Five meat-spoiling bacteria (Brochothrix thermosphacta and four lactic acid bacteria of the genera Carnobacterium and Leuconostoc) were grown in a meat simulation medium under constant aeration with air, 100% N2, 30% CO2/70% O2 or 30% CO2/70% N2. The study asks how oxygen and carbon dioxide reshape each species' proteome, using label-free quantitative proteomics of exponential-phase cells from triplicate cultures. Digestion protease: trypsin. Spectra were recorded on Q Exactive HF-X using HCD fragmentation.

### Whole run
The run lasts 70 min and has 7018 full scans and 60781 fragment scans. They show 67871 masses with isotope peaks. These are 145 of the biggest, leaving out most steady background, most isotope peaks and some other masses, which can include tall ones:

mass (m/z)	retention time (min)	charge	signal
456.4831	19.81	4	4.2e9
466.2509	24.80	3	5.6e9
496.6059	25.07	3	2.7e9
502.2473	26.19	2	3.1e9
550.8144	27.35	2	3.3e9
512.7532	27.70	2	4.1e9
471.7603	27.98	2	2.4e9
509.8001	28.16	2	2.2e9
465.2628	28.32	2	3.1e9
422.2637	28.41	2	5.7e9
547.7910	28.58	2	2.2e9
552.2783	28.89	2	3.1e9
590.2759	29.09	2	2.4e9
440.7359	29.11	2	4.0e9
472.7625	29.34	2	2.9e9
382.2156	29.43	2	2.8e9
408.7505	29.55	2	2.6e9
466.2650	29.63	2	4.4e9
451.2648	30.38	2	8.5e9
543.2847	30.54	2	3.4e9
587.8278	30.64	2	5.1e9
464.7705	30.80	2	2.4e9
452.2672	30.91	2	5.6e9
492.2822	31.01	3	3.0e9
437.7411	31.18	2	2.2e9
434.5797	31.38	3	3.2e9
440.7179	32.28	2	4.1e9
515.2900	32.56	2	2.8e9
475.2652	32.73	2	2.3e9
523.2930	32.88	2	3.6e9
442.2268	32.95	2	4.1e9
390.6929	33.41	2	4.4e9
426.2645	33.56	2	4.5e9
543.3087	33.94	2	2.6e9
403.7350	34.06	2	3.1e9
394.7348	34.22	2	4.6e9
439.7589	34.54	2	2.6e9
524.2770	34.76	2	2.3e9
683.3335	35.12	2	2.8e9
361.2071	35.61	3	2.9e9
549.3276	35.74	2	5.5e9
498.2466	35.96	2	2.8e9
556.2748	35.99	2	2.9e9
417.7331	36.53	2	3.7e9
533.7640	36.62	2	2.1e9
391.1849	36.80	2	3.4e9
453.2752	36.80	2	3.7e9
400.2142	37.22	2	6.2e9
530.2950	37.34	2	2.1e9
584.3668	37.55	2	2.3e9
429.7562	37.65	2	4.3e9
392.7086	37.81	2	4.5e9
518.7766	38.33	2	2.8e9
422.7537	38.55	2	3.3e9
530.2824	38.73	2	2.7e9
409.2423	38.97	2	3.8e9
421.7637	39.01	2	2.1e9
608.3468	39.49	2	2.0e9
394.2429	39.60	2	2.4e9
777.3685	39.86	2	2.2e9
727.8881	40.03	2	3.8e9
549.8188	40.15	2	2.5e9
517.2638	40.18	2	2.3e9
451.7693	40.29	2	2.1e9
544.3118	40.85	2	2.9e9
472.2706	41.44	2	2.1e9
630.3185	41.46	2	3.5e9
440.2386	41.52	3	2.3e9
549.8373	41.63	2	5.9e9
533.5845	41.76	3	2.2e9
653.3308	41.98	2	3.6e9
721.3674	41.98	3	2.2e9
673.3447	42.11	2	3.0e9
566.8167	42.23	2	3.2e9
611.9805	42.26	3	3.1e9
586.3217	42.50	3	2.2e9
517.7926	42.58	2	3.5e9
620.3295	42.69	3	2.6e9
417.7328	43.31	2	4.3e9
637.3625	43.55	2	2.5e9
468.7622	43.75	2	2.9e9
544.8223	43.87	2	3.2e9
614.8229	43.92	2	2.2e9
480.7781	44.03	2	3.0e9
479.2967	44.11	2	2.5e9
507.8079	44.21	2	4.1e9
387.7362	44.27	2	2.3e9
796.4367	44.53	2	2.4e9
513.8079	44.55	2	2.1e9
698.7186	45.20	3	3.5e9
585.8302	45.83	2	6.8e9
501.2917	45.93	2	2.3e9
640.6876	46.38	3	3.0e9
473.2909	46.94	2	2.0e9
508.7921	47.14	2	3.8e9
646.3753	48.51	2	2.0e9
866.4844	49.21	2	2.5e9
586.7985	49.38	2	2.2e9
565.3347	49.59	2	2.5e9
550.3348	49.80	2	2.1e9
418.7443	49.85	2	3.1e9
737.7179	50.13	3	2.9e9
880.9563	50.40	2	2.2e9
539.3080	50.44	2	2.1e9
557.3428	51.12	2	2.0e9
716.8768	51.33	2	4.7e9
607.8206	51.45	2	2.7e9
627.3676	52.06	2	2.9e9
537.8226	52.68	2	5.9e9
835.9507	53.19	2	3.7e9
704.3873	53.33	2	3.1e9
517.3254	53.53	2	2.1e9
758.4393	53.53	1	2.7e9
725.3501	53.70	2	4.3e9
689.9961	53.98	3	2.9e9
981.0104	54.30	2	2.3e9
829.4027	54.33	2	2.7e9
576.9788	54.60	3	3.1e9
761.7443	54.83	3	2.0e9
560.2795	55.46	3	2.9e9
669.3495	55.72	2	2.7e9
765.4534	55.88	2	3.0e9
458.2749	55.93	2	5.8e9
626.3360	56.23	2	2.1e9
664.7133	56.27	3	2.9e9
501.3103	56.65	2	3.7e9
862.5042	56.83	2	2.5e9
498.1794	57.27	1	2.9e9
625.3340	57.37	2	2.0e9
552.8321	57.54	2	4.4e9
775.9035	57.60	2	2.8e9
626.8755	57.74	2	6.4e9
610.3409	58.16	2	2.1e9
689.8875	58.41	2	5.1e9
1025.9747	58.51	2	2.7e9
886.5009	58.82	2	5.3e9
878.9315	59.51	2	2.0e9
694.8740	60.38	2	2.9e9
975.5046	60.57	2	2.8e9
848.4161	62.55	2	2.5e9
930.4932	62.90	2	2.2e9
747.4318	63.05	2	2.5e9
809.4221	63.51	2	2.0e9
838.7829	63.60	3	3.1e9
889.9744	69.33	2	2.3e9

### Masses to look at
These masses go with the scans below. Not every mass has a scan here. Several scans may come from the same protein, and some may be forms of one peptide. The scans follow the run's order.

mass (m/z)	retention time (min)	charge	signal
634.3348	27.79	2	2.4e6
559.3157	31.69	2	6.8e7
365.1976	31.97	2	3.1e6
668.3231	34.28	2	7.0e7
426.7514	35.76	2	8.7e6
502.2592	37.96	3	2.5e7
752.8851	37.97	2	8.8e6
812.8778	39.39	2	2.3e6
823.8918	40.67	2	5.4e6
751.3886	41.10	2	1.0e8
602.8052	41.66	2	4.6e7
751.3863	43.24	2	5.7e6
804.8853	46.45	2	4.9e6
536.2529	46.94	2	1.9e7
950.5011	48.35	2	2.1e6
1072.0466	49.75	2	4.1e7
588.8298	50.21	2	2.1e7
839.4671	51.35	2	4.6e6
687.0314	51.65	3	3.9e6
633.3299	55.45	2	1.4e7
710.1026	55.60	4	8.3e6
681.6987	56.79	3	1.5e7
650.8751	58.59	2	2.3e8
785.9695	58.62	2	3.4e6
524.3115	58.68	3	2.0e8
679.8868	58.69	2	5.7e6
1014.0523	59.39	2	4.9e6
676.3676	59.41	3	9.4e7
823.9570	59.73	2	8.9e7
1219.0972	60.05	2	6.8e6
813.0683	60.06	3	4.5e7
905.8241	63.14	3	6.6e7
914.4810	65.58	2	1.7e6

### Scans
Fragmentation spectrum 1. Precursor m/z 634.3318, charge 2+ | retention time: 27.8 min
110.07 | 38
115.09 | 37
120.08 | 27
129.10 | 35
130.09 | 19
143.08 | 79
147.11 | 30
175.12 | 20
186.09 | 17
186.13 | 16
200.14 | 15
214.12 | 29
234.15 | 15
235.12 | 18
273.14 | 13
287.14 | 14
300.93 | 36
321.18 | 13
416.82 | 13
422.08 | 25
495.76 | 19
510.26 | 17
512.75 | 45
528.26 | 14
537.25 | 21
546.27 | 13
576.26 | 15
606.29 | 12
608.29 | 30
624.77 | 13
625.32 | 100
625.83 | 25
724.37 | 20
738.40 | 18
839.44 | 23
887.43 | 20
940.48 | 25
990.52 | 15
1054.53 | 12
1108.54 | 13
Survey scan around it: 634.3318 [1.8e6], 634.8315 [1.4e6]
Peak labels: no assignments
Candidates: unidentified

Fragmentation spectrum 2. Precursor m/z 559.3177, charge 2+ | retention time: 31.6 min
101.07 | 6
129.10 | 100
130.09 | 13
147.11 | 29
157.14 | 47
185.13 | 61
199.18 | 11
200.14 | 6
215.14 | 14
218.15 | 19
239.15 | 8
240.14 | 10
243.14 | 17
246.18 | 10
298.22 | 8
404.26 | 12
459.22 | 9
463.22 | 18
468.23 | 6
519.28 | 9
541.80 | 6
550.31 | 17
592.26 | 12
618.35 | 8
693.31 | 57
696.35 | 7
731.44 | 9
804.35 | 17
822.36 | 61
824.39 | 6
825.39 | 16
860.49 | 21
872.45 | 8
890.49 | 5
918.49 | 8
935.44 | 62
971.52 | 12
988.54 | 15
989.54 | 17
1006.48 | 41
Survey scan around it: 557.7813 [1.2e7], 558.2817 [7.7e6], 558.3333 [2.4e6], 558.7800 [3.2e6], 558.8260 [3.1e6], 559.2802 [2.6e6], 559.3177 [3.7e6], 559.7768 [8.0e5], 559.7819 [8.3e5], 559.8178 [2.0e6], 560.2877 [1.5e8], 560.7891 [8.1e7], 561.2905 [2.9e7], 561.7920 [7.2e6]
Peak labels: 147.11 -> y1 +K, 246.18 -> y2 +V, 918.49 -> y8, 989.54 -> y9 +A, 200.14 -> b2 +KA, 872.45 -> b8, 971.52 -> b9 +V, 129.10 -> y1-H2O, 130.09 -> y1-NH3, 550.31 -> prec-H2O²⁺
Candidates:
  KASEDIVEVK (confidence 90%)
Probable co-eluting peptide: IAIETESNDK (2+, m/z 560.29): 185.13 -> b2, 298.22 -> b3, 463.22 -> y4, 592.26 -> y5, 693.31 -> y6, 822.36 -> y7, 935.44 -> y8, 1006.48 -> y9

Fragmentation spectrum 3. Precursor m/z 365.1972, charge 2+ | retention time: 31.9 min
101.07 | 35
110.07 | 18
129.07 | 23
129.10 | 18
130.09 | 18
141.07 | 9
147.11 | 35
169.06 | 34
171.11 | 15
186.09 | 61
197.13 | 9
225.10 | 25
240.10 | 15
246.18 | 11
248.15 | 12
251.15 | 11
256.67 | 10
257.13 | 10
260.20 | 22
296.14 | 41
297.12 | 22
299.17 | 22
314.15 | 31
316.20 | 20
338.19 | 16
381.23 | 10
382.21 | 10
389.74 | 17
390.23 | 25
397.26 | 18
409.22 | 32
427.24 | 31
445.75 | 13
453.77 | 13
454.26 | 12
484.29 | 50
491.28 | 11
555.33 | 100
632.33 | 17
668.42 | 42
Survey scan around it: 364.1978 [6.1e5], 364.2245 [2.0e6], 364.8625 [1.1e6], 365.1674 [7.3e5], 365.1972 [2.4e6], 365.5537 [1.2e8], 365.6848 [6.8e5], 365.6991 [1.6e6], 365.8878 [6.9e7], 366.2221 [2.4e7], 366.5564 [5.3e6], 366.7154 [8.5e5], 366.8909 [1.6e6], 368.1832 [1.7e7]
Peak labels: 147.11 -> y1 +K, 246.18 -> y2 +V, 632.33 -> y6, 130.09 -> y1-NH3
Candidates:
  PADAEVK (confidence 35%)
  something else (confidence 65%)

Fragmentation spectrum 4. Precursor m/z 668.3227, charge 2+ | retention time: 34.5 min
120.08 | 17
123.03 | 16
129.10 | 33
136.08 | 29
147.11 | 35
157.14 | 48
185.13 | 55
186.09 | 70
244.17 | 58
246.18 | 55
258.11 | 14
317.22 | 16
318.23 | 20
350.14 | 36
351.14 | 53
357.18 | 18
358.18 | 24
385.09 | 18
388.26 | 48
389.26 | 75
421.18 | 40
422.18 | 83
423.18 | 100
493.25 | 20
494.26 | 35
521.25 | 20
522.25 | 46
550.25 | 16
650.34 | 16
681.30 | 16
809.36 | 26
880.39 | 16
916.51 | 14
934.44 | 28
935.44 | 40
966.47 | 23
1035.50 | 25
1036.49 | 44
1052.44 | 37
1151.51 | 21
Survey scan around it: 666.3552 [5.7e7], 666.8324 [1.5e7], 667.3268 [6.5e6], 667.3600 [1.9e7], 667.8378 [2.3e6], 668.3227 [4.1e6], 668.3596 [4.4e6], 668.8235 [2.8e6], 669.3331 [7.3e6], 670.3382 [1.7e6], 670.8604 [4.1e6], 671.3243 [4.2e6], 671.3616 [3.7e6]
Peak labels: 147.11 -> y1 +K, 550.25 -> y6, 681.30 -> y7 +M, 809.36 -> y9 +GA, 880.39 -> y10 +A, 1052.44 -> y12 +GD, 1151.51 -> y13 +V, 185.13 -> b2 +AI, 129.10 -> y1-H2O, 157.14 -> a2
Candidates:
  AIVGDAGAMGGSDSK (confidence 99%)

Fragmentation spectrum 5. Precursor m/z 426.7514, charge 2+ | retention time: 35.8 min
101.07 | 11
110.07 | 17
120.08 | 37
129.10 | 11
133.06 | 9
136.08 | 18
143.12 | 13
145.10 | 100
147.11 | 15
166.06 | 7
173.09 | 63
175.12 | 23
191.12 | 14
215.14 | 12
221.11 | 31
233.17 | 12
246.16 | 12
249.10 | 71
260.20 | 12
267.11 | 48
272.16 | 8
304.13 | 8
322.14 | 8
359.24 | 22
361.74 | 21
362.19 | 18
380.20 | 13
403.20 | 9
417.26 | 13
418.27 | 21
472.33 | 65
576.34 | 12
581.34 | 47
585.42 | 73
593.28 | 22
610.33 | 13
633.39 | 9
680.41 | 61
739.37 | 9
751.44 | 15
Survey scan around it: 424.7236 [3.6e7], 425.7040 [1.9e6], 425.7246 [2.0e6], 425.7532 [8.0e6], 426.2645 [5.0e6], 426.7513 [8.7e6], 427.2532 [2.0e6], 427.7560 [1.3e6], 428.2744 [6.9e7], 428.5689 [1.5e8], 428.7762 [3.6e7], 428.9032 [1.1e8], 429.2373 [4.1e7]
Peak labels: 147.11 -> y1 +K, 260.20 -> y2 +L, 215.14 -> b2 +IT, 136.08 -> immonium Y
Candidates:
  ITTYNLK (confidence 55%)
  something else (confidence 45%)

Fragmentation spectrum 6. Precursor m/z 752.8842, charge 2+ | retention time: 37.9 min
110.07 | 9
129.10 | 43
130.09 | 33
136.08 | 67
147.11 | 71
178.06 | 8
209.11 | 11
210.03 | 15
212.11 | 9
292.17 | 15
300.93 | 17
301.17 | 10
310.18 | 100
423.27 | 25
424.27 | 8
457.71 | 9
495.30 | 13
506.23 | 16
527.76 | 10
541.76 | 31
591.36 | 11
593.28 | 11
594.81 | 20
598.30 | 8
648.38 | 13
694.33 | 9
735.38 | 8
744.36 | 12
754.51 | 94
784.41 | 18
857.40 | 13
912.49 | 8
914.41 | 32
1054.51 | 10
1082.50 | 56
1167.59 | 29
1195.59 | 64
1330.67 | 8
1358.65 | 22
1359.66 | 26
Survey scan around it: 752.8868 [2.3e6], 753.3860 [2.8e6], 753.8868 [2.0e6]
Peak labels: 147.11 -> y1 +K, 310.18 -> y2 +Y, 423.27 -> y3 +L, 591.36 -> y5 +PA, 648.38 -> y6 +G, 912.49 -> y8 +TY, 301.17 -> b3 +SGR, 593.28 -> b5 +YE, 694.33 -> b6 +T, 857.40 -> b7 +Y, 914.41 -> b8 +G, 457.71 -> b8²⁺, 506.23 -> b9²⁺ +P, 1082.50 -> b10 +A, 541.76 -> b10²⁺, 1195.59 -> b11 +L, 598.30 -> b11²⁺, 1358.65 -> b12 +Y, 129.10 -> y1-H2O, 130.09 -> y1-NH3, 292.17 -> y2-H2O, 1054.51 -> a10, 1167.59 -> a11, 1330.67 -> a12, 136.08 -> immonium Y, 1359.66 -> b12 iso1
Candidates:
  SGRYETYGPALYK (confidence 99%)

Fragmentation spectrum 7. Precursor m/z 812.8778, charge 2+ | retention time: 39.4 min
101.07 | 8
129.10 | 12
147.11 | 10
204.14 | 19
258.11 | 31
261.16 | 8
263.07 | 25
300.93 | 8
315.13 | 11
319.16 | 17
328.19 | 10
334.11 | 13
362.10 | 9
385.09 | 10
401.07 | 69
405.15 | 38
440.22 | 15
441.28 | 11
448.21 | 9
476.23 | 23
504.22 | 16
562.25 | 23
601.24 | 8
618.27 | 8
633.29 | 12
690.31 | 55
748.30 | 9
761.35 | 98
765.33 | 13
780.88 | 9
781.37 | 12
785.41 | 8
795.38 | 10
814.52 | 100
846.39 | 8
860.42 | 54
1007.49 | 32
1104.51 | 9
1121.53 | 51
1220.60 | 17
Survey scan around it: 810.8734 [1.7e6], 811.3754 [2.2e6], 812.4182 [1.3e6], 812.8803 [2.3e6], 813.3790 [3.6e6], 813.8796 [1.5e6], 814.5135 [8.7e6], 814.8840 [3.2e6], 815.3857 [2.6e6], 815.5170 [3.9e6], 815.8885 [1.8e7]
Peak labels: 147.11 -> y1 +K, 204.14 -> y2 +G, 319.16 -> y3 +D, 448.21 -> y4 +E, 562.25 -> y5 +N, 633.29 -> y6 +A, 690.31 -> y7 +G, 761.35 -> y8 +A, 860.42 -> y9 +V, 1007.49 -> y10 +F, 1121.53 -> y11 +N, 1220.60 -> y12 +V, 258.11 -> b3 +AAD, 405.15 -> b4 +M[+15.9949], 504.22 -> b5 +V, 618.27 -> b6 +N, 765.33 -> b7 +F, 129.10 -> y1-H2O, 1104.51 -> y11-NH3, 440.22 -> b5-CH4SO, 601.24 -> b6-NH3, 748.30 -> b7-NH3, 846.39 -> b8-H2O, 780.88 -> prec-CH4SO²⁺, 263.07 -> internal-DM[+15.9949], 315.13 -> internal-ANE, 334.11 -> internal-ADM[+15.9949]
Candidates:
  AADM[+15.9949]VNFVAGANEDGK (confidence 99%)

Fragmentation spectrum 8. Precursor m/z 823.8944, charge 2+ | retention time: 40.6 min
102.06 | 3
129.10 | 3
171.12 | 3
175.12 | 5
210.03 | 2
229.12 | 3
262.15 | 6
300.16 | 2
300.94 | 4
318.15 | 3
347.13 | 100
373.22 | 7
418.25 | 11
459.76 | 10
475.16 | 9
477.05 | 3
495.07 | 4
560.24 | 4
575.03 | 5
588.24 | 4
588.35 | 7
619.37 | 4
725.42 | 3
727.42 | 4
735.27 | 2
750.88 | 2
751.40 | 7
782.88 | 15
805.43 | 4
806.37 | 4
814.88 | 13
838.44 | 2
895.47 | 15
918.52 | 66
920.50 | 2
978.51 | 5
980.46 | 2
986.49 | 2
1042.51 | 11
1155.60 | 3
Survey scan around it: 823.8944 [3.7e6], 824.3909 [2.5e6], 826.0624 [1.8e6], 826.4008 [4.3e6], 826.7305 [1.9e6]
Peak labels: 175.12 -> y1 +R, 262.15 -> y2 +S, 418.25 -> y4 +GV, 588.35 -> y6 +GI, 751.40 -> y7 +Y, 838.44 -> y8 +S, 895.47 -> y9 +G, 1042.51 -> y10 +M[+15.9949], 1155.60 -> y11 +I, 978.51 -> y10-CH4SO, 475.16 -> b4-NH3, 588.24 -> b5-NH3, 735.27 -> b6-NH3, 814.88 -> prec-H2O²⁺, 318.15 -> internal-IM[+15.9949]G
Candidates:
  QTDM[+15.9949]IM[+15.9949]GSYGIGVSR (confidence 99%)

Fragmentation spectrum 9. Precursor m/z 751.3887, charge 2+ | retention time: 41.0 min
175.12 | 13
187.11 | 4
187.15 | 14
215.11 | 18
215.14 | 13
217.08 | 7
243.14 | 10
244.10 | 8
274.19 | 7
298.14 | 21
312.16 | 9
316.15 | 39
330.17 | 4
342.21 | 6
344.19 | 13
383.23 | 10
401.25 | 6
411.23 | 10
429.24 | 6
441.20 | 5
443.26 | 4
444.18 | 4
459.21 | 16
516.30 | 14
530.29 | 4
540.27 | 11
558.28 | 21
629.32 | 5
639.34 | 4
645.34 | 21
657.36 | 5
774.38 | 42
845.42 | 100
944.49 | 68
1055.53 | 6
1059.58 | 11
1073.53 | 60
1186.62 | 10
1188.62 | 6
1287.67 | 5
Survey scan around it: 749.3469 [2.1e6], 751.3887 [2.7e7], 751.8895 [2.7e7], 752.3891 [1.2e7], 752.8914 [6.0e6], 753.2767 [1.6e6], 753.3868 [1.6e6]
Peak labels: 175.12 -> y1 +R, 274.19 -> y2 +V, 516.30 -> y4 +NQ, 645.34 -> y5 +E, 774.38 -> y6 +E, 845.42 -> y7 +A, 944.49 -> y8 +V, 1073.53 -> y9 +E, 1186.62 -> y10 +L, 1287.67 -> y11 +T, 215.11 -> b2 +VD, 316.15 -> b3 +T, 429.24 -> b4 +L, 558.28 -> b5 +E, 657.36 -> b6 +V, 1055.53 -> y9-H2O, 298.14 -> b3-H2O, 411.23 -> b4-H2O, 540.27 -> b5-H2O, 639.34 -> b6-H2O, 187.11 -> a2, 401.25 -> a4, 187.15 -> internal-TL-CO, 215.14 -> internal-TL, 217.08 -> internal-DT, 243.14 -> internal-LE, 244.10 -> internal-EN, 312.16 -> internal-DTL-H2O, 330.17 -> internal-DTL, 342.21 -> internal-LEV, 344.19 -> internal-TLE, 443.26 -> internal-TLEV, 444.18 -> internal-AEEN, 459.21 -> internal-DTLE
Candidates:
  VDTLEVAEENQVR (confidence 99%)

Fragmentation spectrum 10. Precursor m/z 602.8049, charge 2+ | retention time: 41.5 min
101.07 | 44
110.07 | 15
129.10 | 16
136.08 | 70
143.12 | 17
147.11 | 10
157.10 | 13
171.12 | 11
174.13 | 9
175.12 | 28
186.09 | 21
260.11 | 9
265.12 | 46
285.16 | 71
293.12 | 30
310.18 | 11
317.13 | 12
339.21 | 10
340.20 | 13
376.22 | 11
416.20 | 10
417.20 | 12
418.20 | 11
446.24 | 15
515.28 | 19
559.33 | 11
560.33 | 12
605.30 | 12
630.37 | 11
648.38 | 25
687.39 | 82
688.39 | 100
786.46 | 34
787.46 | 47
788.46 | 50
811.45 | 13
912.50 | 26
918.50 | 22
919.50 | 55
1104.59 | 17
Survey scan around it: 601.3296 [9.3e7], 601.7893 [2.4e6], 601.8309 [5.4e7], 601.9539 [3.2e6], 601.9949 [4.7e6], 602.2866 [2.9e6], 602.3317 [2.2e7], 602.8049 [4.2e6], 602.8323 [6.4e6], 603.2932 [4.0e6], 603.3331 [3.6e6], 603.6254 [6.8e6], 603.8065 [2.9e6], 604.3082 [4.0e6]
Against scan 6, this peptide measures about 300.16 Da lighter. The peaks in common include scan 6's y1, y2, y6 and y8. Moved by the same mass: scan 6's b5 to 293.12 (b2 here).
Peak labels: 147.11 -> y1 +K, 310.18 -> y2 +Y, 648.38 -> y6, 811.45 -> y7 +Y, 912.50 -> y8 +T, 293.12 -> b2 +YE, 129.10 -> y1-H2O, 265.12 -> a2, 339.21 -> internal-GPAL, 136.08 -> immonium Y
Candidates:
  YETYGPALYK (confidence 99%)
Probable co-eluting peptide: VGQMVGALAAER (2+, m/z 601.33): 157.10 -> b2, 175.12 -> y1, 285.16 -> b3, 416.20 -> b4, 446.24 -> y4, 559.33 -> y5, 630.37 -> y6, 687.39 -> y7, 786.46 -> y8

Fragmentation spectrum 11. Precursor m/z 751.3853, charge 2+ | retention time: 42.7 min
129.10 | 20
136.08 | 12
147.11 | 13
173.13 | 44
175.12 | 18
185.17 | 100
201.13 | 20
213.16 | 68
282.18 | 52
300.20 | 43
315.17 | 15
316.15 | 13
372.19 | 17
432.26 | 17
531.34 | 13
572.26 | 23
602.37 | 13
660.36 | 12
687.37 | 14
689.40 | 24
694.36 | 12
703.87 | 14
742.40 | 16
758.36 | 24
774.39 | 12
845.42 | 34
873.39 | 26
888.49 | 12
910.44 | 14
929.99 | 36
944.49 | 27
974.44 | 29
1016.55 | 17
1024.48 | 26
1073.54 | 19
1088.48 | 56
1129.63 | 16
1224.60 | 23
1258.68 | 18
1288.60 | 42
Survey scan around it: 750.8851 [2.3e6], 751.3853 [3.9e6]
Same precursor as scan 9, but 2 min later. Shared peaks include that scan's b3, y1, y6, y7, y8 and y9.
Peak labels: 175.12 -> y1 +R, 774.39 -> y6, 845.42 -> y7 +A, 944.49 -> y8 +V, 1073.54 -> y9 +E, 316.15 -> b3 +VDT
Candidates:
  VDTLEVAEENQVR (confidence 90%)
Probable co-eluting peptide: IVSINTDSVYM[+15.9949]SR (2+, m/z 750.87): 213.16 -> b2, 300.20 -> b3, 572.26 -> y4, 758.36 -> y6, 873.39 -> y7, 974.44 -> y8, 1088.48 -> y9, 1288.60 -> y11

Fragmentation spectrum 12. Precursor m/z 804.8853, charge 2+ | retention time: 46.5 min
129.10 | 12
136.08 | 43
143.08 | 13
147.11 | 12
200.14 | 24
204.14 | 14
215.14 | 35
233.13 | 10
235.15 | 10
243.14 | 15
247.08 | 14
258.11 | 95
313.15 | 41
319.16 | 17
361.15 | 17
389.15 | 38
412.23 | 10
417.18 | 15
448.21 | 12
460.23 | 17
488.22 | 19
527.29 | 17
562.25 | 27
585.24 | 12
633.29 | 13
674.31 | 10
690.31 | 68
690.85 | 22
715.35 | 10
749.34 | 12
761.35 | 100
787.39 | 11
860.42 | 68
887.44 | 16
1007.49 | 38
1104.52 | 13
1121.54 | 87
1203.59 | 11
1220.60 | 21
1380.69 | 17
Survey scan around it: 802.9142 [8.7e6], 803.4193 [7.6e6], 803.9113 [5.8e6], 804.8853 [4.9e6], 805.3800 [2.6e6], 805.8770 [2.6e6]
Compared with scan 7, this peptide measures about 15.98 Da lighter. Recurring here: scan 7's y5, y6, y7, y8, y9, y10, y11 and y12. Moved by the same mass: scan 7's b4 to 389.15, b5 to 488.22, b7 to 749.34.
Peak labels: 147.11 -> y1 +K, 204.14 -> y2 +G, 319.16 -> y3 +D, 448.21 -> y4 +E, 562.25 -> y5 +N, 633.29 -> y6 +A, 690.31 -> y7 +G, 761.35 -> y8 +A, 860.42 -> y9 +V, 1007.49 -> y10 +F, 1121.54 -> y11 +N, 1220.60 -> y12 +V, 143.08 -> b2 +AA, 258.11 -> b3 +D, 389.15 -> b4 +M, 488.22 -> b5 +V, 749.34 -> b7 +NF, 129.10 -> y1-H2O, 1104.52 -> y11-NH3, 1203.59 -> y12-NH3, 585.24 -> b6-NH3, 460.23 -> a5, 247.08 -> internal-DM, 417.18 -> internal-ADMV
Candidates:
  AADMVNFVAGANEDGK (confidence 90%)

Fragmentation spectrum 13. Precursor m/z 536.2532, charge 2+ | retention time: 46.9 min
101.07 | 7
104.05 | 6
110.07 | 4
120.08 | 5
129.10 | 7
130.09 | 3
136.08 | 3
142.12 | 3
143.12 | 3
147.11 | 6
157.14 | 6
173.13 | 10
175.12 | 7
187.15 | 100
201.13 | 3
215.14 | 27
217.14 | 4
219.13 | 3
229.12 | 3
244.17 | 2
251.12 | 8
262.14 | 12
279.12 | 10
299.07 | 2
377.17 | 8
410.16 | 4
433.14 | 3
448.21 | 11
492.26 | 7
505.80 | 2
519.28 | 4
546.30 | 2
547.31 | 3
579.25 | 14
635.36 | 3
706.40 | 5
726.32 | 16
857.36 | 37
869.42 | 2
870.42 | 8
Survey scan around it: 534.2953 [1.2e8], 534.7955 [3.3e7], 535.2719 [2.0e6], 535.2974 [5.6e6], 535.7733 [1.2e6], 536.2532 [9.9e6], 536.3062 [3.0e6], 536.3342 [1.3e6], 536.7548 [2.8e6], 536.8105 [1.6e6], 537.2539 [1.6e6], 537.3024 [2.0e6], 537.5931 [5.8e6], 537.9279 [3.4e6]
Peak labels: 147.11 -> y1 +K, 262.14 -> y2 +D, 377.17 -> y3 +D, 448.21 -> y4 +A, 579.25 -> y5 +M, 726.32 -> y6 +F, 857.36 -> y7 +M, 215.14 -> b2 +TI, 129.10 -> y1-H2O, 130.09 -> y1-NH3, 187.15 -> a2, 251.12 -> internal-MF-CO, 279.12 -> internal-MF, 410.16 -> internal-MFM, 433.14 -> internal-MADD, 104.05 -> immonium M, 120.08 -> immonium F
Candidates:
  TIMFMADDK (confidence 99%)

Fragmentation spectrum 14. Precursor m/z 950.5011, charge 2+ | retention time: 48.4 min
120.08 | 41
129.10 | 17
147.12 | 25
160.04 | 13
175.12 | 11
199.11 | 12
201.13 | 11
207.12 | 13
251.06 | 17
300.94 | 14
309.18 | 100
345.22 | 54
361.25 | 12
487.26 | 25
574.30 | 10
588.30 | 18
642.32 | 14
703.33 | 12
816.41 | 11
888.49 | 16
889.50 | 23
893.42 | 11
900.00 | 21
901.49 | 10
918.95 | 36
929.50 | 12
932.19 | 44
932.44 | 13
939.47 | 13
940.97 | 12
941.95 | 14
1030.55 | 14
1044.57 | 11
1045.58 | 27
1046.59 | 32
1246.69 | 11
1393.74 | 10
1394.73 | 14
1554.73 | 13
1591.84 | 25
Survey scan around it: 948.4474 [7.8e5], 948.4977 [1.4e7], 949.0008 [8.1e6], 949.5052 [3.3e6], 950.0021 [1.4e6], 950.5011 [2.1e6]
Peak labels: 147.12 -> y1 +K, 487.26 -> y4 +PNE, 588.30 -> y5 +T, 703.33 -> y6 +D, 816.41 -> y7 +I, 929.50 -> y8 +L, 1030.55 -> y9 +T, 199.11 -> b2 +PT, 129.10 -> y1-H2O
Candidates:
  PTTEAQELTLIDTPNEK (confidence 90%)

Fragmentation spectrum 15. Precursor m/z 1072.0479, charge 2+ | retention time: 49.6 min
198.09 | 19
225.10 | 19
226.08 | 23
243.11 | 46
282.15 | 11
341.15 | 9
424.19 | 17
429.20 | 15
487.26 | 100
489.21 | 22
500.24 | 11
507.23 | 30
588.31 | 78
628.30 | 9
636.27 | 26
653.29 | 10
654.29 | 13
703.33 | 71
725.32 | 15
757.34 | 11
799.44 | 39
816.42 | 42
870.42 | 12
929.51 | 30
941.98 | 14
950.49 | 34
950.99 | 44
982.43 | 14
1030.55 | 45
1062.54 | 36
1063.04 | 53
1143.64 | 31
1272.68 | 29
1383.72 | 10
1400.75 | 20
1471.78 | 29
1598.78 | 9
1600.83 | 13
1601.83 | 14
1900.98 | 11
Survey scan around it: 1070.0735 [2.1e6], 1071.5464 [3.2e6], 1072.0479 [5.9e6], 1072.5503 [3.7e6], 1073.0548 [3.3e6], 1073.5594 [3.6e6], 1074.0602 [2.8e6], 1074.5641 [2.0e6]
Peak labels: 487.26 -> y4, 588.31 -> y5 +T, 703.33 -> y6 +D, 816.42 -> y7 +I, 929.51 -> y8 +L, 1030.55 -> y9 +T, 1143.64 -> y10 +L, 1272.68 -> y11 +E, 1400.75 -> y12 +Q, 1471.78 -> y13 +A, 1600.83 -> y14 +E, 950.49 -> y17²⁺ +PTT, 243.11 -> b2 +QN, 1383.72 -> y12-NH3, 941.98 -> y17-NH3²⁺, 225.10 -> b2-H2O, 226.08 -> b2-NH3, 424.19 -> b4-NH3, 653.29 -> b6-H2O, 725.32 -> b7-NH3, 982.43 -> b9-NH3, 1062.54 -> prec-H2O²⁺, 1063.04 -> prec-NH3²⁺, 341.15 -> internal-PNE, 429.20 -> internal-PTTE, 500.24 -> internal-PTTEA, 628.30 -> internal-PTTEAQ, 654.29 -> b6-H2O iso1, 950.99 -> y17²⁺ iso1, 1601.83 -> y14 iso1
Candidates:
  QNPTTEAQELTLIDTPNEK isolated at M+1 (confidence 99%)

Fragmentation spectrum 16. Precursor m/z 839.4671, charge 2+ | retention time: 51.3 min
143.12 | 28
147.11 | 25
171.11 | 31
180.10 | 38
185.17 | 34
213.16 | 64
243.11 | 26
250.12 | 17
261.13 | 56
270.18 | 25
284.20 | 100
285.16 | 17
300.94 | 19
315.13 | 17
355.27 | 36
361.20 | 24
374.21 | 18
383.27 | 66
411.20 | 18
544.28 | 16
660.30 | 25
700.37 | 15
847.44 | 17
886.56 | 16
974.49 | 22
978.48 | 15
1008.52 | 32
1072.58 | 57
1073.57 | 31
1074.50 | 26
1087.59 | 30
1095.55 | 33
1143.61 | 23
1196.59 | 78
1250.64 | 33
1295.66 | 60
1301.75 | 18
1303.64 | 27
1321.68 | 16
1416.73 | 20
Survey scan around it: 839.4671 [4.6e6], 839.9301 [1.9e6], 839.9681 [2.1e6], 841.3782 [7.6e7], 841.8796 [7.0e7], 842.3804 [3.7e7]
Peak labels: 147.11 -> y1 +K, 1008.52 -> y9, 1095.55 -> y10 +S, 1196.59 -> y11 +T, 1295.66 -> y12 +V, 213.16 -> b2 +LV, 284.20 -> b3 +A, 383.27 -> b4 +V, 185.17 -> a2, 355.27 -> a4, 270.18 -> internal-VAV
Candidates:
  LVAVVTSGDFEVNTVK (confidence 90%)

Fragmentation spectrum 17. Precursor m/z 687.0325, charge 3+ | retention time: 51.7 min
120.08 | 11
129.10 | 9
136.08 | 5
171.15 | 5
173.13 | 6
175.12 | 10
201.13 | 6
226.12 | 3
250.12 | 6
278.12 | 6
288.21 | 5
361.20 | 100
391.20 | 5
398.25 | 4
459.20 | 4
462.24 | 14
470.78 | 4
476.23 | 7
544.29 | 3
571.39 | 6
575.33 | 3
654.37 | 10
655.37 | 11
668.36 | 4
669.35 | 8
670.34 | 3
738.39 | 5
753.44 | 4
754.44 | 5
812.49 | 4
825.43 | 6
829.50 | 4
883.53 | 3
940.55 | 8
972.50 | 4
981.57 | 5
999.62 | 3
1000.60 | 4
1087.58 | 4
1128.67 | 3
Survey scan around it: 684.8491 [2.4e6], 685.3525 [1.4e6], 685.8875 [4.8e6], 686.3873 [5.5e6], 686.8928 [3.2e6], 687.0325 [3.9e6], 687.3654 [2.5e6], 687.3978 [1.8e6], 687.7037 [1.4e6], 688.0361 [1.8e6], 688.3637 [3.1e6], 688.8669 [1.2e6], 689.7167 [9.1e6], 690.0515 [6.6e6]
Peak labels: 462.24 -> y4, 575.33 -> y5 +L, 738.39 -> y6 +Y, 825.43 -> y7 +S, 972.50 -> y8 +F, 812.49 -> b8, 883.53 -> b9 +A, 940.55 -> b10 +G, 470.78 -> b10²⁺, 1087.58 -> b11 +M[+15.9949], 544.29 -> b11²⁺, 129.10 -> y1-H2O, 201.13 -> y2-NH3, 398.25 -> y4-CH4SO, 120.08 -> immonium F, 136.08 -> immonium Y
Candidates:
  AGFIRPVAAGM[+15.9949]FSYLPM[+15.9949]AK (confidence 90%)

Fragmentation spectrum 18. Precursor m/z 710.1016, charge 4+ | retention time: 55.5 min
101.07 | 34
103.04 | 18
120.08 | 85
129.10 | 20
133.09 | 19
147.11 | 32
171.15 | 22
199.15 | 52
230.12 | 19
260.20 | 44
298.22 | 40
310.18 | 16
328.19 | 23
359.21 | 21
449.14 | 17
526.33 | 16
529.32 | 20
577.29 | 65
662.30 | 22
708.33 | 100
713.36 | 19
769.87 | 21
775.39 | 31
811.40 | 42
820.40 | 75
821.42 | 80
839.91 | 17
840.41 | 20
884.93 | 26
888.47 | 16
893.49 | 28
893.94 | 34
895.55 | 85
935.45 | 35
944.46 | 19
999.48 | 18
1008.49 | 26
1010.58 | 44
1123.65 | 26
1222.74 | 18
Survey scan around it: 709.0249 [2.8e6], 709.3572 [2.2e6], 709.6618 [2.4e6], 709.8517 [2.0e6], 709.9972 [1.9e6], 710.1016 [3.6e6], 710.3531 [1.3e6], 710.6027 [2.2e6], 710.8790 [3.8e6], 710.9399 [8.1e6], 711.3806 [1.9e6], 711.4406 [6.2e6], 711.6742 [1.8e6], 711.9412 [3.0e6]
Peak labels: 147.11 -> y1 +K, 260.20 -> y2 +I, 577.29 -> y5 +SDD, 708.33 -> y6 +M, 821.42 -> y7 +L, 662.30 -> b5, 775.39 -> b6 +I, 888.47 -> b7 +L, 769.87 -> b13²⁺, 820.40 -> b14²⁺ +T, 893.94 -> b15²⁺ +F, 944.46 -> b16²⁺ +T, 1008.49 -> b17²⁺ +Q, 129.10 -> y1-H2O, 811.40 -> b14-H2O²⁺, 884.93 -> b15-H2O²⁺, 935.45 -> b16-H2O²⁺, 999.48 -> b17-H2O²⁺, 101.07 -> a1, 230.12 -> internal-TQ, 449.14 -> internal-MSDD, 120.08 -> immonium F
Candidates:
  QDRDFILGPTHEETFTQLMSDDIK isolated at M+1 (confidence 99%)

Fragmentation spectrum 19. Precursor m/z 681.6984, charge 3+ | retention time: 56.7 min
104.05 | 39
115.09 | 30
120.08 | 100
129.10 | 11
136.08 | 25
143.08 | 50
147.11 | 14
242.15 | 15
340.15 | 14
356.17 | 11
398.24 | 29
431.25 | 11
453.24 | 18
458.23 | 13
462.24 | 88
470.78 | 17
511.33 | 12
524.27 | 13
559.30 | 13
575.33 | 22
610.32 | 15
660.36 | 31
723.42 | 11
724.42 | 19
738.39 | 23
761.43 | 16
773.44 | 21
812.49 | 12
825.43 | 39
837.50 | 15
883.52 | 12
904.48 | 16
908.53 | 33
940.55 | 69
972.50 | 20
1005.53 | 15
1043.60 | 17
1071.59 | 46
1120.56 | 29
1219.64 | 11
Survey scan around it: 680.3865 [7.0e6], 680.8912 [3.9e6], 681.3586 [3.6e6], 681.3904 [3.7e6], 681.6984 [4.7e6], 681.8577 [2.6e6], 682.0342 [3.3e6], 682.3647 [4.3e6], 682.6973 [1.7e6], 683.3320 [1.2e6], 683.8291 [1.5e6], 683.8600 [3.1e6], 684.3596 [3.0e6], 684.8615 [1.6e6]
Against scan 17, this peptide measures about 16.00 Da lighter. Shared peaks include scan 17's b9, b10, b10²⁺, y4, y5, y6, y7 and y8. Shifted by that mass: that scan's b11 to 1071.59.
Peak labels: 147.11 -> y1 +K, 462.24 -> y4 +PM[+15.9949]A, 575.33 -> y5 +L, 738.39 -> y6 +Y, 825.43 -> y7 +S, 972.50 -> y8 +F, 812.49 -> b8, 883.52 -> b9 +A, 940.55 -> b10 +G, 470.78 -> b10²⁺, 1071.59 -> b11 +M, 129.10 -> y1-H2O, 398.24 -> y4-CH4SO, 761.43 -> y7-CH4SO, 724.42 -> b7-NH3, 1043.60 -> a11, 115.09 -> internal-AA-CO, 143.08 -> internal-AA, 242.15 -> internal-VAA, 104.05 -> immonium M, 120.08 -> immonium F, 136.08 -> immonium Y
Candidates:
  AGFIRPVAAGMFSYLPM[+15.9949]AK (confidence 99%)

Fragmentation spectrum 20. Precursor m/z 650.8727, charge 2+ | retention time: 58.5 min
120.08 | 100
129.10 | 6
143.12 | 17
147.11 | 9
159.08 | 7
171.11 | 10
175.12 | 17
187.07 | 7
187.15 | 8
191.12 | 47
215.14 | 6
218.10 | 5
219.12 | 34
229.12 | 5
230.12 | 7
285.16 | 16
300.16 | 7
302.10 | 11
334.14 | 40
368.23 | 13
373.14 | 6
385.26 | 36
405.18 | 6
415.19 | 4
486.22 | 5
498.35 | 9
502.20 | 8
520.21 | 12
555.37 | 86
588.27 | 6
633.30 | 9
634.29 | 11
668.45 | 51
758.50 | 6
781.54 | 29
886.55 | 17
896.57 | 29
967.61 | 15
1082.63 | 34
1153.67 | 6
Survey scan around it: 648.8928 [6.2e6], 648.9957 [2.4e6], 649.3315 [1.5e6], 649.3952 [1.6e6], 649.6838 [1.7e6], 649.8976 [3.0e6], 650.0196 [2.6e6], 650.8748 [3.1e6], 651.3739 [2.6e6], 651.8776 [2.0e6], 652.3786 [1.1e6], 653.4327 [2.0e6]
Peak labels: 175.12 -> y1 +R, 385.26 -> y3 +PI, 498.35 -> y4 +L, 555.37 -> y5 +G, 668.45 -> y6 +I, 781.54 -> y7 +L, 896.57 -> y8 +D, 967.61 -> y9 +A, 1082.63 -> y10 +D, 1153.67 -> y11 +A, 219.12 -> b2 +FA, 334.14 -> b3 +D, 405.18 -> b4 +A, 520.21 -> b5 +D, 368.23 -> y3-NH3, 502.20 -> b5-H2O, 191.12 -> a2, 143.12 -> internal-IG-CO, 159.08 -> internal-AD-CO, 171.11 -> internal-IG, 187.07 -> internal-AD, 229.12 -> internal-DL, 300.16 -> internal-ADL, 302.10 -> internal-DAD, 373.14 -> internal-ADAD, 415.19 -> internal-DADL, 120.08 -> immonium F
Candidates:
  FADADLIGLPIR (confidence 99%)

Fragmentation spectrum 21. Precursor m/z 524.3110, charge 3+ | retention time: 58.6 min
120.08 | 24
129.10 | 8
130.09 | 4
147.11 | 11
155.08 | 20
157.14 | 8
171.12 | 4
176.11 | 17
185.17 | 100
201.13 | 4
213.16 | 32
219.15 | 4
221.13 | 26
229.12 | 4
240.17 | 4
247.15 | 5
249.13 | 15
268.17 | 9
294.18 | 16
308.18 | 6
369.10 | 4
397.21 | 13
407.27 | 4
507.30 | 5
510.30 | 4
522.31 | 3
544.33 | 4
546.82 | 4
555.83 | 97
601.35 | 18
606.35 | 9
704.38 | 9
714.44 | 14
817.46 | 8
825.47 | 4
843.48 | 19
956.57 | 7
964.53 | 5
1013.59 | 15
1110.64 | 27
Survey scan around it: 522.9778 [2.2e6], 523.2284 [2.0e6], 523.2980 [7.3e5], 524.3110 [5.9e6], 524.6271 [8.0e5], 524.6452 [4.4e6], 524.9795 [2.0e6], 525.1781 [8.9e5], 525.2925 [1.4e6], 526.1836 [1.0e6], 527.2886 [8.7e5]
Peak labels: 147.11 -> y1 +K, 294.18 -> y2 +F, 407.27 -> y3 +I, 544.33 -> y4 +H, 601.35 -> y5 +G, 714.44 -> y6 +I, 843.48 -> y7 +E, 956.57 -> y8 +I, 1013.59 -> y9 +G, 507.30 -> y9²⁺, 1110.64 -> y10 +P, 555.83 -> y10²⁺, 606.35 -> y11²⁺ +T, 213.16 -> b2 +LV, 129.10 -> y1-H2O, 130.09 -> y1-NH3, 825.47 -> y7-H2O, 546.82 -> y10-H2O²⁺, 185.17 -> a2, 155.08 -> internal-PG, 171.12 -> internal-GI, 219.15 -> internal-VF-CO, 221.13 -> internal-FT-CO, 247.15 -> internal-VF, 249.13 -> internal-FT, 268.17 -> internal-PGI, 308.18 -> internal-IGH, 397.21 -> internal-PGIE, 510.30 -> internal-PGIEI, 120.08 -> immonium F
Candidates:
  LVFTPGIEIGHIFK (confidence 99%)

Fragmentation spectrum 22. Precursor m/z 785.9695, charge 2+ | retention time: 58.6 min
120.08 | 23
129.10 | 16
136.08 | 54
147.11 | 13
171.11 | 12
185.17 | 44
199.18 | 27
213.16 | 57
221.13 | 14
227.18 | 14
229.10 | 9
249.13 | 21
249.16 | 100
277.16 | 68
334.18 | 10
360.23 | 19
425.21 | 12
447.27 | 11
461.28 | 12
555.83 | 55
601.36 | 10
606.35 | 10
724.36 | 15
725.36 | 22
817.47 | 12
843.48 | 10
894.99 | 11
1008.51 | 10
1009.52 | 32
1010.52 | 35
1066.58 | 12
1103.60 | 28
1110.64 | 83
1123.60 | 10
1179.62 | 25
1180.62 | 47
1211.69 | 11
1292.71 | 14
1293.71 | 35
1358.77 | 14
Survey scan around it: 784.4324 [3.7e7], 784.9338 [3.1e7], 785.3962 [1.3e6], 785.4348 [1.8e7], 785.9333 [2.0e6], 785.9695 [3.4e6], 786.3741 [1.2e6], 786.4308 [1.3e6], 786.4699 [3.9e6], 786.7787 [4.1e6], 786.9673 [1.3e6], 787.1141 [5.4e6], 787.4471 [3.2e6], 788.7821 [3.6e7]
The same neutral mass as scan 21, at another charge and at about the same time. The peaks in common include scan 21's b2, y1, y5, y7, y10, y10²⁺ and y11²⁺.
Peak labels: 147.11 -> y1 +K, 601.36 -> y5, 843.48 -> y7 +EI, 1110.64 -> y10 +PGI, 555.83 -> y10²⁺, 1211.69 -> y11 +T, 606.35 -> y11²⁺, 1358.77 -> y12 +F, 213.16 -> b2 +LV, 360.23 -> b3 +F, 461.28 -> b4 +T, 129.10 -> y1-H2O, 277.16 -> y2-NH3, 185.17 -> a2, 171.11 -> internal-GI, 221.13 -> internal-FT-CO, 249.13 -> internal-FT, 120.08 -> immonium F
Candidates:
  LVFTPGIEIGHIFK (confidence 90%)
Probable co-eluting peptide: YIIGLGNIGLEYDK (2+, m/z 784.43): 425.21 -> y3, 447.27 -> b4, 724.36 -> y6, 1008.51 -> y9

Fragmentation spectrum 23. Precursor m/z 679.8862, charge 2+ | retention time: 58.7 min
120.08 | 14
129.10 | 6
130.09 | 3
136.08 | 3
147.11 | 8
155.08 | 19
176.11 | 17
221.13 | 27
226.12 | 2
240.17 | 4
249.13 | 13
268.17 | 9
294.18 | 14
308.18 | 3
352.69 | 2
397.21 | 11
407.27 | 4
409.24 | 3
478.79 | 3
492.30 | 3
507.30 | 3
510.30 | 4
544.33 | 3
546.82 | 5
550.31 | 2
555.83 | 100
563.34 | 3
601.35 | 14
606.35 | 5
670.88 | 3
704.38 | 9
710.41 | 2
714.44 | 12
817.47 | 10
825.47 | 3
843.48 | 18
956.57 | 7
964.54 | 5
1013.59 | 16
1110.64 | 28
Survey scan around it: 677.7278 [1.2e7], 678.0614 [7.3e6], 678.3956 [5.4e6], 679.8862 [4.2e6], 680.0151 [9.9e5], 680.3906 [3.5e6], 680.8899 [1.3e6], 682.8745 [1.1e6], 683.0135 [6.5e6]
Compared with scan 21, the neutral mass is about 212.15 Da lighter. The two peak together, so the shorter may have broken off the longer in the ion source. The peaks in common include scan 21's y6, y7, y8, y9, y9²⁺, y10, y10²⁺ and y11²⁺.
Peak labels: 147.11 -> y1 +K, 294.18 -> y2 +F, 407.27 -> y3 +I, 544.33 -> y4 +H, 601.35 -> y5 +G, 714.44 -> y6 +I, 843.48 -> y7 +E, 956.57 -> y8 +I, 478.79 -> y8²⁺, 1013.59 -> y9 +G, 507.30 -> y9²⁺, 1110.64 -> y10 +P, 555.83 -> y10²⁺, 606.35 -> y11²⁺ +T, 249.13 -> b2 +FT, 129.10 -> y1-H2O, 130.09 -> y1-NH3, 825.47 -> y7-H2O, 546.82 -> y10-H2O²⁺, 221.13 -> a2, 670.88 -> prec-H2O²⁺, 155.08 -> internal-PG, 268.17 -> internal-PGI, 308.18 -> internal-IGH, 397.21 -> internal-PGIE, 510.30 -> internal-PGIEI, 120.08 -> immonium F
Candidates:
  FTPGIEIGHIFK (confidence 99%)

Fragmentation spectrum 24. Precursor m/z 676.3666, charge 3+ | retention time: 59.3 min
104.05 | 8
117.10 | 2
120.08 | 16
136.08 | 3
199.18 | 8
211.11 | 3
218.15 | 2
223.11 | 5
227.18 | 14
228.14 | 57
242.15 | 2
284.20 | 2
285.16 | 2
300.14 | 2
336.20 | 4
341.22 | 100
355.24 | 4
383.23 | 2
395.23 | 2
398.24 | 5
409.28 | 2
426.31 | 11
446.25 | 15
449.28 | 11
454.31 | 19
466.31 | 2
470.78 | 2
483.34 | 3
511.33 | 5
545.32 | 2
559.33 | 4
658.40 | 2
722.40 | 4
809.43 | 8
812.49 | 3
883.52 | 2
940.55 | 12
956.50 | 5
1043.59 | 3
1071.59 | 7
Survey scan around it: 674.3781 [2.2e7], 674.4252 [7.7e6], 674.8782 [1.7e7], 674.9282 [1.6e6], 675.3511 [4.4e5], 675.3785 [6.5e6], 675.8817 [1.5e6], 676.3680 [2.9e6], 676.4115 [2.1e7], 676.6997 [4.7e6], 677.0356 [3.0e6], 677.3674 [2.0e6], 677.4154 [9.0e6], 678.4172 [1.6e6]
Compared with scan 19, this peptide measures about 16.00 Da lighter. The peaks in common include scan 19's b8, b9, b10, b10²⁺ and b11. Moved by the same mass: that scan's y4 to 446.25, y5 to 559.33, y6 to 722.40, y7 to 809.43, y8 to 956.50.
Peak labels: 218.15 -> y2 +AK, 446.25 -> y4 +PM, 559.33 -> y5 +L, 722.40 -> y6 +Y, 809.43 -> y7 +S, 956.50 -> y8 +F, 545.32 -> b5, 812.49 -> b8 +PVA, 883.52 -> b9 +A, 940.55 -> b10 +G, 470.78 -> b10²⁺, 1071.59 -> b11 +M, 1043.59 -> a11, 242.15 -> internal-VAA, 300.14 -> internal-PMA, 104.05 -> immonium M, 120.08 -> immonium F, 136.08 -> immonium Y
Candidates:
  AGFIRPVAAGMFSYLPMAK (confidence 99%)

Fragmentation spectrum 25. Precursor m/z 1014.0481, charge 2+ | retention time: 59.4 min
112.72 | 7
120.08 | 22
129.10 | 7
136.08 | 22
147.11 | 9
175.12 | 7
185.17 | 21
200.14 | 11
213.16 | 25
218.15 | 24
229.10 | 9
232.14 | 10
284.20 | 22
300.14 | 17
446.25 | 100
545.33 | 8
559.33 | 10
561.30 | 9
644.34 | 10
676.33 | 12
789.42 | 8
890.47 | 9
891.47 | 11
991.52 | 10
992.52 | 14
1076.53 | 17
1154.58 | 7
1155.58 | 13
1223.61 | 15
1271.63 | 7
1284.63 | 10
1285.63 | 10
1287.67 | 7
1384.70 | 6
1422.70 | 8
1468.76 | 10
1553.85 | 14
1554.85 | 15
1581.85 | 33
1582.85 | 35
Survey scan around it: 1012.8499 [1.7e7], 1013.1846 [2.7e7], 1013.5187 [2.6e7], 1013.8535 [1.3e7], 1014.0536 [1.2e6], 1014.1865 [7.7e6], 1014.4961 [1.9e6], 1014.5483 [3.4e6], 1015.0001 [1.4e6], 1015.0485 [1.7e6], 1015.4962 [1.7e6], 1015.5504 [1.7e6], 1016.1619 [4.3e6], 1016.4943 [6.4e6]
The same neutral mass as scan 24, in a different charge state and at about the same time. Recurring here: scan 24's b5, y2, y4 and y5.
Peak labels: 147.11 -> y1 +K, 218.15 -> y2 +A, 446.25 -> y4 +PM, 559.33 -> y5 +L, 545.33 -> b5, 1468.76 -> b14, 1581.85 -> b15 +L, 129.10 -> y1-H2O, 200.14 -> y2-H2O, 644.34 -> b13-H2O²⁺, 1553.85 -> a15, 300.14 -> internal-PMA, 120.08 -> immonium F, 136.08 -> immonium Y, 1554.85 -> a15 iso1, 1582.85 -> b15 iso1
Candidates:
  AGFIRPVAAGMFSYLPMAK (confidence 90%)
Probable co-eluting peptide: VLAVDPVYHAQNEAFVEYTTLDDALSR (3+, m/z 1012.85): 175.12 -> y1, 213.16 -> b2, 284.20 -> b3, 561.30 -> y5, 676.33 -> y6, 789.42 -> y7, 890.47 -> y8, 991.52 -> y9, 1154.58 -> y10

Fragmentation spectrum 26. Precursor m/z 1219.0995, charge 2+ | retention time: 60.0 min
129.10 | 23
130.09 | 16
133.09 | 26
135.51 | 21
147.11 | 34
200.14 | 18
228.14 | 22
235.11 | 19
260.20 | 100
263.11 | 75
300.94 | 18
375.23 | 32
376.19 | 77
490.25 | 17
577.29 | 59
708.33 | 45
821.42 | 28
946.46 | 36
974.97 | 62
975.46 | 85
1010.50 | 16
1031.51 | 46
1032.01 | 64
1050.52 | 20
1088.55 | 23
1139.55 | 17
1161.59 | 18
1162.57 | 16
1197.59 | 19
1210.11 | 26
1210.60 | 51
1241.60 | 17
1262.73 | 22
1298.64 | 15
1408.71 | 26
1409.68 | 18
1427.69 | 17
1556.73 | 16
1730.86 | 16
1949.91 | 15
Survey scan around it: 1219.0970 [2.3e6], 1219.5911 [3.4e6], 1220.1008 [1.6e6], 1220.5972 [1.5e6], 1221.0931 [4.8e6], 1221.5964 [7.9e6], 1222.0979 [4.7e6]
Peak labels: 147.11 -> y1 +K, 260.20 -> y2 +I, 375.23 -> y3 +D, 490.25 -> y4 +D, 577.29 -> y5 +S, 708.33 -> y6 +M, 821.42 -> y7 +L, 1050.52 -> y9 +TQ, 1197.59 -> y10 +F, 1298.64 -> y11 +T, 1427.69 -> y12 +E, 1556.73 -> y13 +E, 946.46 -> y16²⁺ +PTH, 974.97 -> y17²⁺ +G, 1031.51 -> y18²⁺ +L, 1161.59 -> y20²⁺ +FI, 263.11 -> b2 +DF, 376.19 -> b3 +I, 1010.50 -> b9, 1139.55 -> b10 +E, 129.10 -> y1-H2O, 130.09 -> y1-NH3, 1409.68 -> y12-H2O, 235.11 -> a2, 975.46 -> y17²⁺ iso1, 1032.01 -> y18²⁺ iso1
Candidates:
  DFILGPTHEETFTQLMSDDIK (confidence 99%)

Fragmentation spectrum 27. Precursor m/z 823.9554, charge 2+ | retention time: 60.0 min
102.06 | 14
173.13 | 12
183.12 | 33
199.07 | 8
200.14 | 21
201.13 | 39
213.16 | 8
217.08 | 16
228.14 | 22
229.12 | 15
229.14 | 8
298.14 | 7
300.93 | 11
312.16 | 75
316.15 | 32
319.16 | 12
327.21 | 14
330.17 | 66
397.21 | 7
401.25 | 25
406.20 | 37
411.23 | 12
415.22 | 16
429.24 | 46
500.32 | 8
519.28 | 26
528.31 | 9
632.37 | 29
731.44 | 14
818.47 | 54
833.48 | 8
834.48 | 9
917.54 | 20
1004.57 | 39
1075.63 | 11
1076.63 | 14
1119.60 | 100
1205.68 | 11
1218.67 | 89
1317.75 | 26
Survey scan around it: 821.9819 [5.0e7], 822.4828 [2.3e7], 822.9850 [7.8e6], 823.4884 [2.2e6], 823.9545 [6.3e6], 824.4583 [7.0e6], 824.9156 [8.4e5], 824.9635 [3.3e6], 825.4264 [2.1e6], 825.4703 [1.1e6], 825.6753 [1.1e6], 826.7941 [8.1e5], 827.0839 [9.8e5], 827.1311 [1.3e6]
Peak labels: 319.16 -> y3 +GDK, 406.20 -> y4 +S, 519.28 -> y5 +L, 632.37 -> y6 +L, 731.44 -> y7 +V, 818.47 -> y8 +S, 917.54 -> y9 +V, 1004.57 -> y10 +S, 1119.60 -> y11 +D, 1218.67 -> y12 +V, 1317.75 -> y13 +V, 201.13 -> b2 +LS, 330.17 -> b3 +E, 429.24 -> b4 +V, 528.31 -> b5 +V, 183.12 -> b2-H2O, 312.16 -> b3-H2O, 411.23 -> b4-H2O, 173.13 -> a2, 401.25 -> a4, 500.32 -> a5, 199.07 -> internal-SE-H2O, 213.16 -> internal-VL, 217.08 -> internal-SE, 229.12 -> internal-EV, 298.14 -> internal-SEV-H2O, 316.15 -> internal-SEV, 415.22 -> internal-SEVV, 102.06 -> immonium E
Candidates:
  LSEVVDSVSVLLSGDK (confidence 99%)

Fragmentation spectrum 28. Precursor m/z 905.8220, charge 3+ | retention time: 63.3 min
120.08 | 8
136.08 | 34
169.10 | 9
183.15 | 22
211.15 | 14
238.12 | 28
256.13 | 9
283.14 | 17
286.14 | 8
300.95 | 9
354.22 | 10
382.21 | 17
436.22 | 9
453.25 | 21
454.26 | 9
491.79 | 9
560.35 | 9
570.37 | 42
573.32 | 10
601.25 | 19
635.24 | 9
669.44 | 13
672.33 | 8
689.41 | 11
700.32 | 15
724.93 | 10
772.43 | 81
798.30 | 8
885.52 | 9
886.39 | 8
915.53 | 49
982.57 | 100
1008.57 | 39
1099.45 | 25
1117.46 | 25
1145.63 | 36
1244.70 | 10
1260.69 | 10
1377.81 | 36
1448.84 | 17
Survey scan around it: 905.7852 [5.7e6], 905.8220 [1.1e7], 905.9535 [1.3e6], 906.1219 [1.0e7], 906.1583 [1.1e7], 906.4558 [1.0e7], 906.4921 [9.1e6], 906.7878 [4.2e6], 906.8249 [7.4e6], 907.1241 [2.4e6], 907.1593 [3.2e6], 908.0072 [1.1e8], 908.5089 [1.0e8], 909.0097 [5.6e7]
Peak labels: 570.37 -> y5, 669.44 -> y6 +V, 1377.81 -> y12, 689.41 -> y12²⁺, 1448.84 -> y13 +A, 724.93 -> y13²⁺, 915.53 -> y17²⁺, 1008.57 -> y18²⁺ +W, 601.25 -> b6, 700.32 -> b7 +V, 672.33 -> a7, 283.14 -> internal-PAN, 286.14 -> internal-DGL, 382.21 -> internal-PANV, 453.25 -> internal-PANVA, 120.08 -> immonium F
Candidates:
  ADEDGLVWPANVAPFDVHIVPVNIK (confidence 90%)
Probable co-eluting peptide: DGGFEEYFTAPASVVYPIPDNVSLK (3+, m/z 905.79): 560.35 -> y5, 635.24 -> b6, 772.43 -> y7, 798.30 -> b7, 885.52 -> y8, 982.57 -> y9, 1117.46 -> b10, 1145.63 -> y10, 1244.70 -> y11

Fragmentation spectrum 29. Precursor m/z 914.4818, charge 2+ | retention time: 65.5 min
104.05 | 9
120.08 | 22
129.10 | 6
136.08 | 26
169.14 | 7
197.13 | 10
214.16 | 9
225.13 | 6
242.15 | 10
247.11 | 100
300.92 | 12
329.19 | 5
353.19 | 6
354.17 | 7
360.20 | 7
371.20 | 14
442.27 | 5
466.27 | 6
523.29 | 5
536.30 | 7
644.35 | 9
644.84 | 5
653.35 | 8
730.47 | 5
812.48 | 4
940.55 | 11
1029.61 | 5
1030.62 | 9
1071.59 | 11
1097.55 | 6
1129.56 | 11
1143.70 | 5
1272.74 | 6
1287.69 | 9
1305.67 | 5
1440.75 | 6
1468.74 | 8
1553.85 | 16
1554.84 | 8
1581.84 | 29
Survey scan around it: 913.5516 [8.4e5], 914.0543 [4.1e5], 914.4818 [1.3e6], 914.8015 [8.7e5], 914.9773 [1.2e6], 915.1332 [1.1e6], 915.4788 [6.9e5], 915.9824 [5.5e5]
Compared with scan 24, the neutral mass is about 199.13 Da lighter. The peaks in common include that scan's b8, b10 and b11. Shifted by that mass: scan 24's y4 to 247.11 (y2 here), y5 to 360.20 (y3 here).
Peak labels: 247.11 -> y2 +PM, 360.20 -> y3 +L, 812.48 -> b8, 442.27 -> b9²⁺ +A, 940.55 -> b10 +G, 1071.59 -> b11 +M, 536.30 -> b11²⁺, 1305.67 -> b13 +FS, 653.35 -> b13²⁺, 1468.74 -> b14 +Y, 1581.84 -> b15 +L, 1287.69 -> b13-H2O, 644.35 -> b13-H2O²⁺, 644.84 -> b13-NH3²⁺, 1553.85 -> a15, 169.14 -> internal-PV-CO, 197.13 -> internal-PV, 242.15 -> internal-VAA, 104.05 -> immonium M, 120.08 -> immonium F, 136.08 -> immonium Y
Candidates:
  AGFIRPVAAGMFSYLPM (confidence 90%)

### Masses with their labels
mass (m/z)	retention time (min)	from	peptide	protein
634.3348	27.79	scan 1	unlabelled	-
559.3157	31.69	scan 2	KASEDIVEVK	proS
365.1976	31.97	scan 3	PADAEVK (only a guess)	proS, if the peptide is right
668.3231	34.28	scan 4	AIVGDAGAMGGSDSK	proS
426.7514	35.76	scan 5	ITTYNLK (uncertain)	-
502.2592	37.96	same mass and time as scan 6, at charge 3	SGRYETYGPALYK	proS
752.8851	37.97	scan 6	SGRYETYGPALYK	proS
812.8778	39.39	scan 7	AADM[+15.9949]VNFVAGANEDGK	proS
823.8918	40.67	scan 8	QTDM[+15.9949]IM[+15.9949]GSYGIGVSR	proS
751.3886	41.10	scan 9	VDTLEVAEENQVR	proS
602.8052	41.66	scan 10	YETYGPALYK	proS
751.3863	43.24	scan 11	VDTLEVAEENQVR	proS
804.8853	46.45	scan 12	AADMVNFVAGANEDGK	proS
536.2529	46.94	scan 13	TIMFMADDK	proS
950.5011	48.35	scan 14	PTTEAQELTLIDTPNEK	proS
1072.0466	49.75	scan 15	QNPTTEAQELTLIDTPNEK isolated at M+1	proS
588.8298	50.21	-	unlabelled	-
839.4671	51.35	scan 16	LVAVVTSGDFEVNTVK	proS
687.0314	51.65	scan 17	AGFIRPVAAGM[+15.9949]FSYLPM[+15.9949]AK	proS
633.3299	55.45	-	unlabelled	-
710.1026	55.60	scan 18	QDRDFILGPTHEETFTQLMSDDIK isolated at M+1	proS
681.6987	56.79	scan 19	AGFIRPVAAGMFSYLPM[+15.9949]AK	proS
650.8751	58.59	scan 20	FADADLIGLPIR	proS
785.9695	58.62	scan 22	LVFTPGIEIGHIFK	proS
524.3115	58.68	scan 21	LVFTPGIEIGHIFK	proS
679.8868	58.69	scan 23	FTPGIEIGHIFK	proS
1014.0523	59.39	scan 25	AGFIRPVAAGMFSYLPMAK	proS
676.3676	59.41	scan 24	AGFIRPVAAGMFSYLPMAK	proS
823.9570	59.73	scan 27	LSEVVDSVSVLLSGDK	proS
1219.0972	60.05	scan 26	DFILGPTHEETFTQLMSDDIK	proS
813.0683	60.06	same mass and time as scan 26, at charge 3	DFILGPTHEETFTQLMSDDIK	proS
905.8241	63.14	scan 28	ADEDGLVWPANVAPFDVHIVPVNIK	proS
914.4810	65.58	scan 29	AGFIRPVAAGMFSYLPM	proS

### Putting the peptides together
- Scans 2, 4, 6, 7, 8, 9, 10, 11, 12, 13, 14, 15, 16, 17, 18, 19, 20, 21, 22, 23, 24, 25, 26, 27, 28 and 29: 20 peptides of Proline--tRNA ligase (proS, A0AB35G0Z0). These scans cover residues 29-47, 83-95, 100-123, 194-208, 243-261, 280-304, 311-323, 350-365, 402-415, 435-449, 459-483, 518-529, 535-544 and 556-571 of its 571 residues. Scan 3 may belong here too.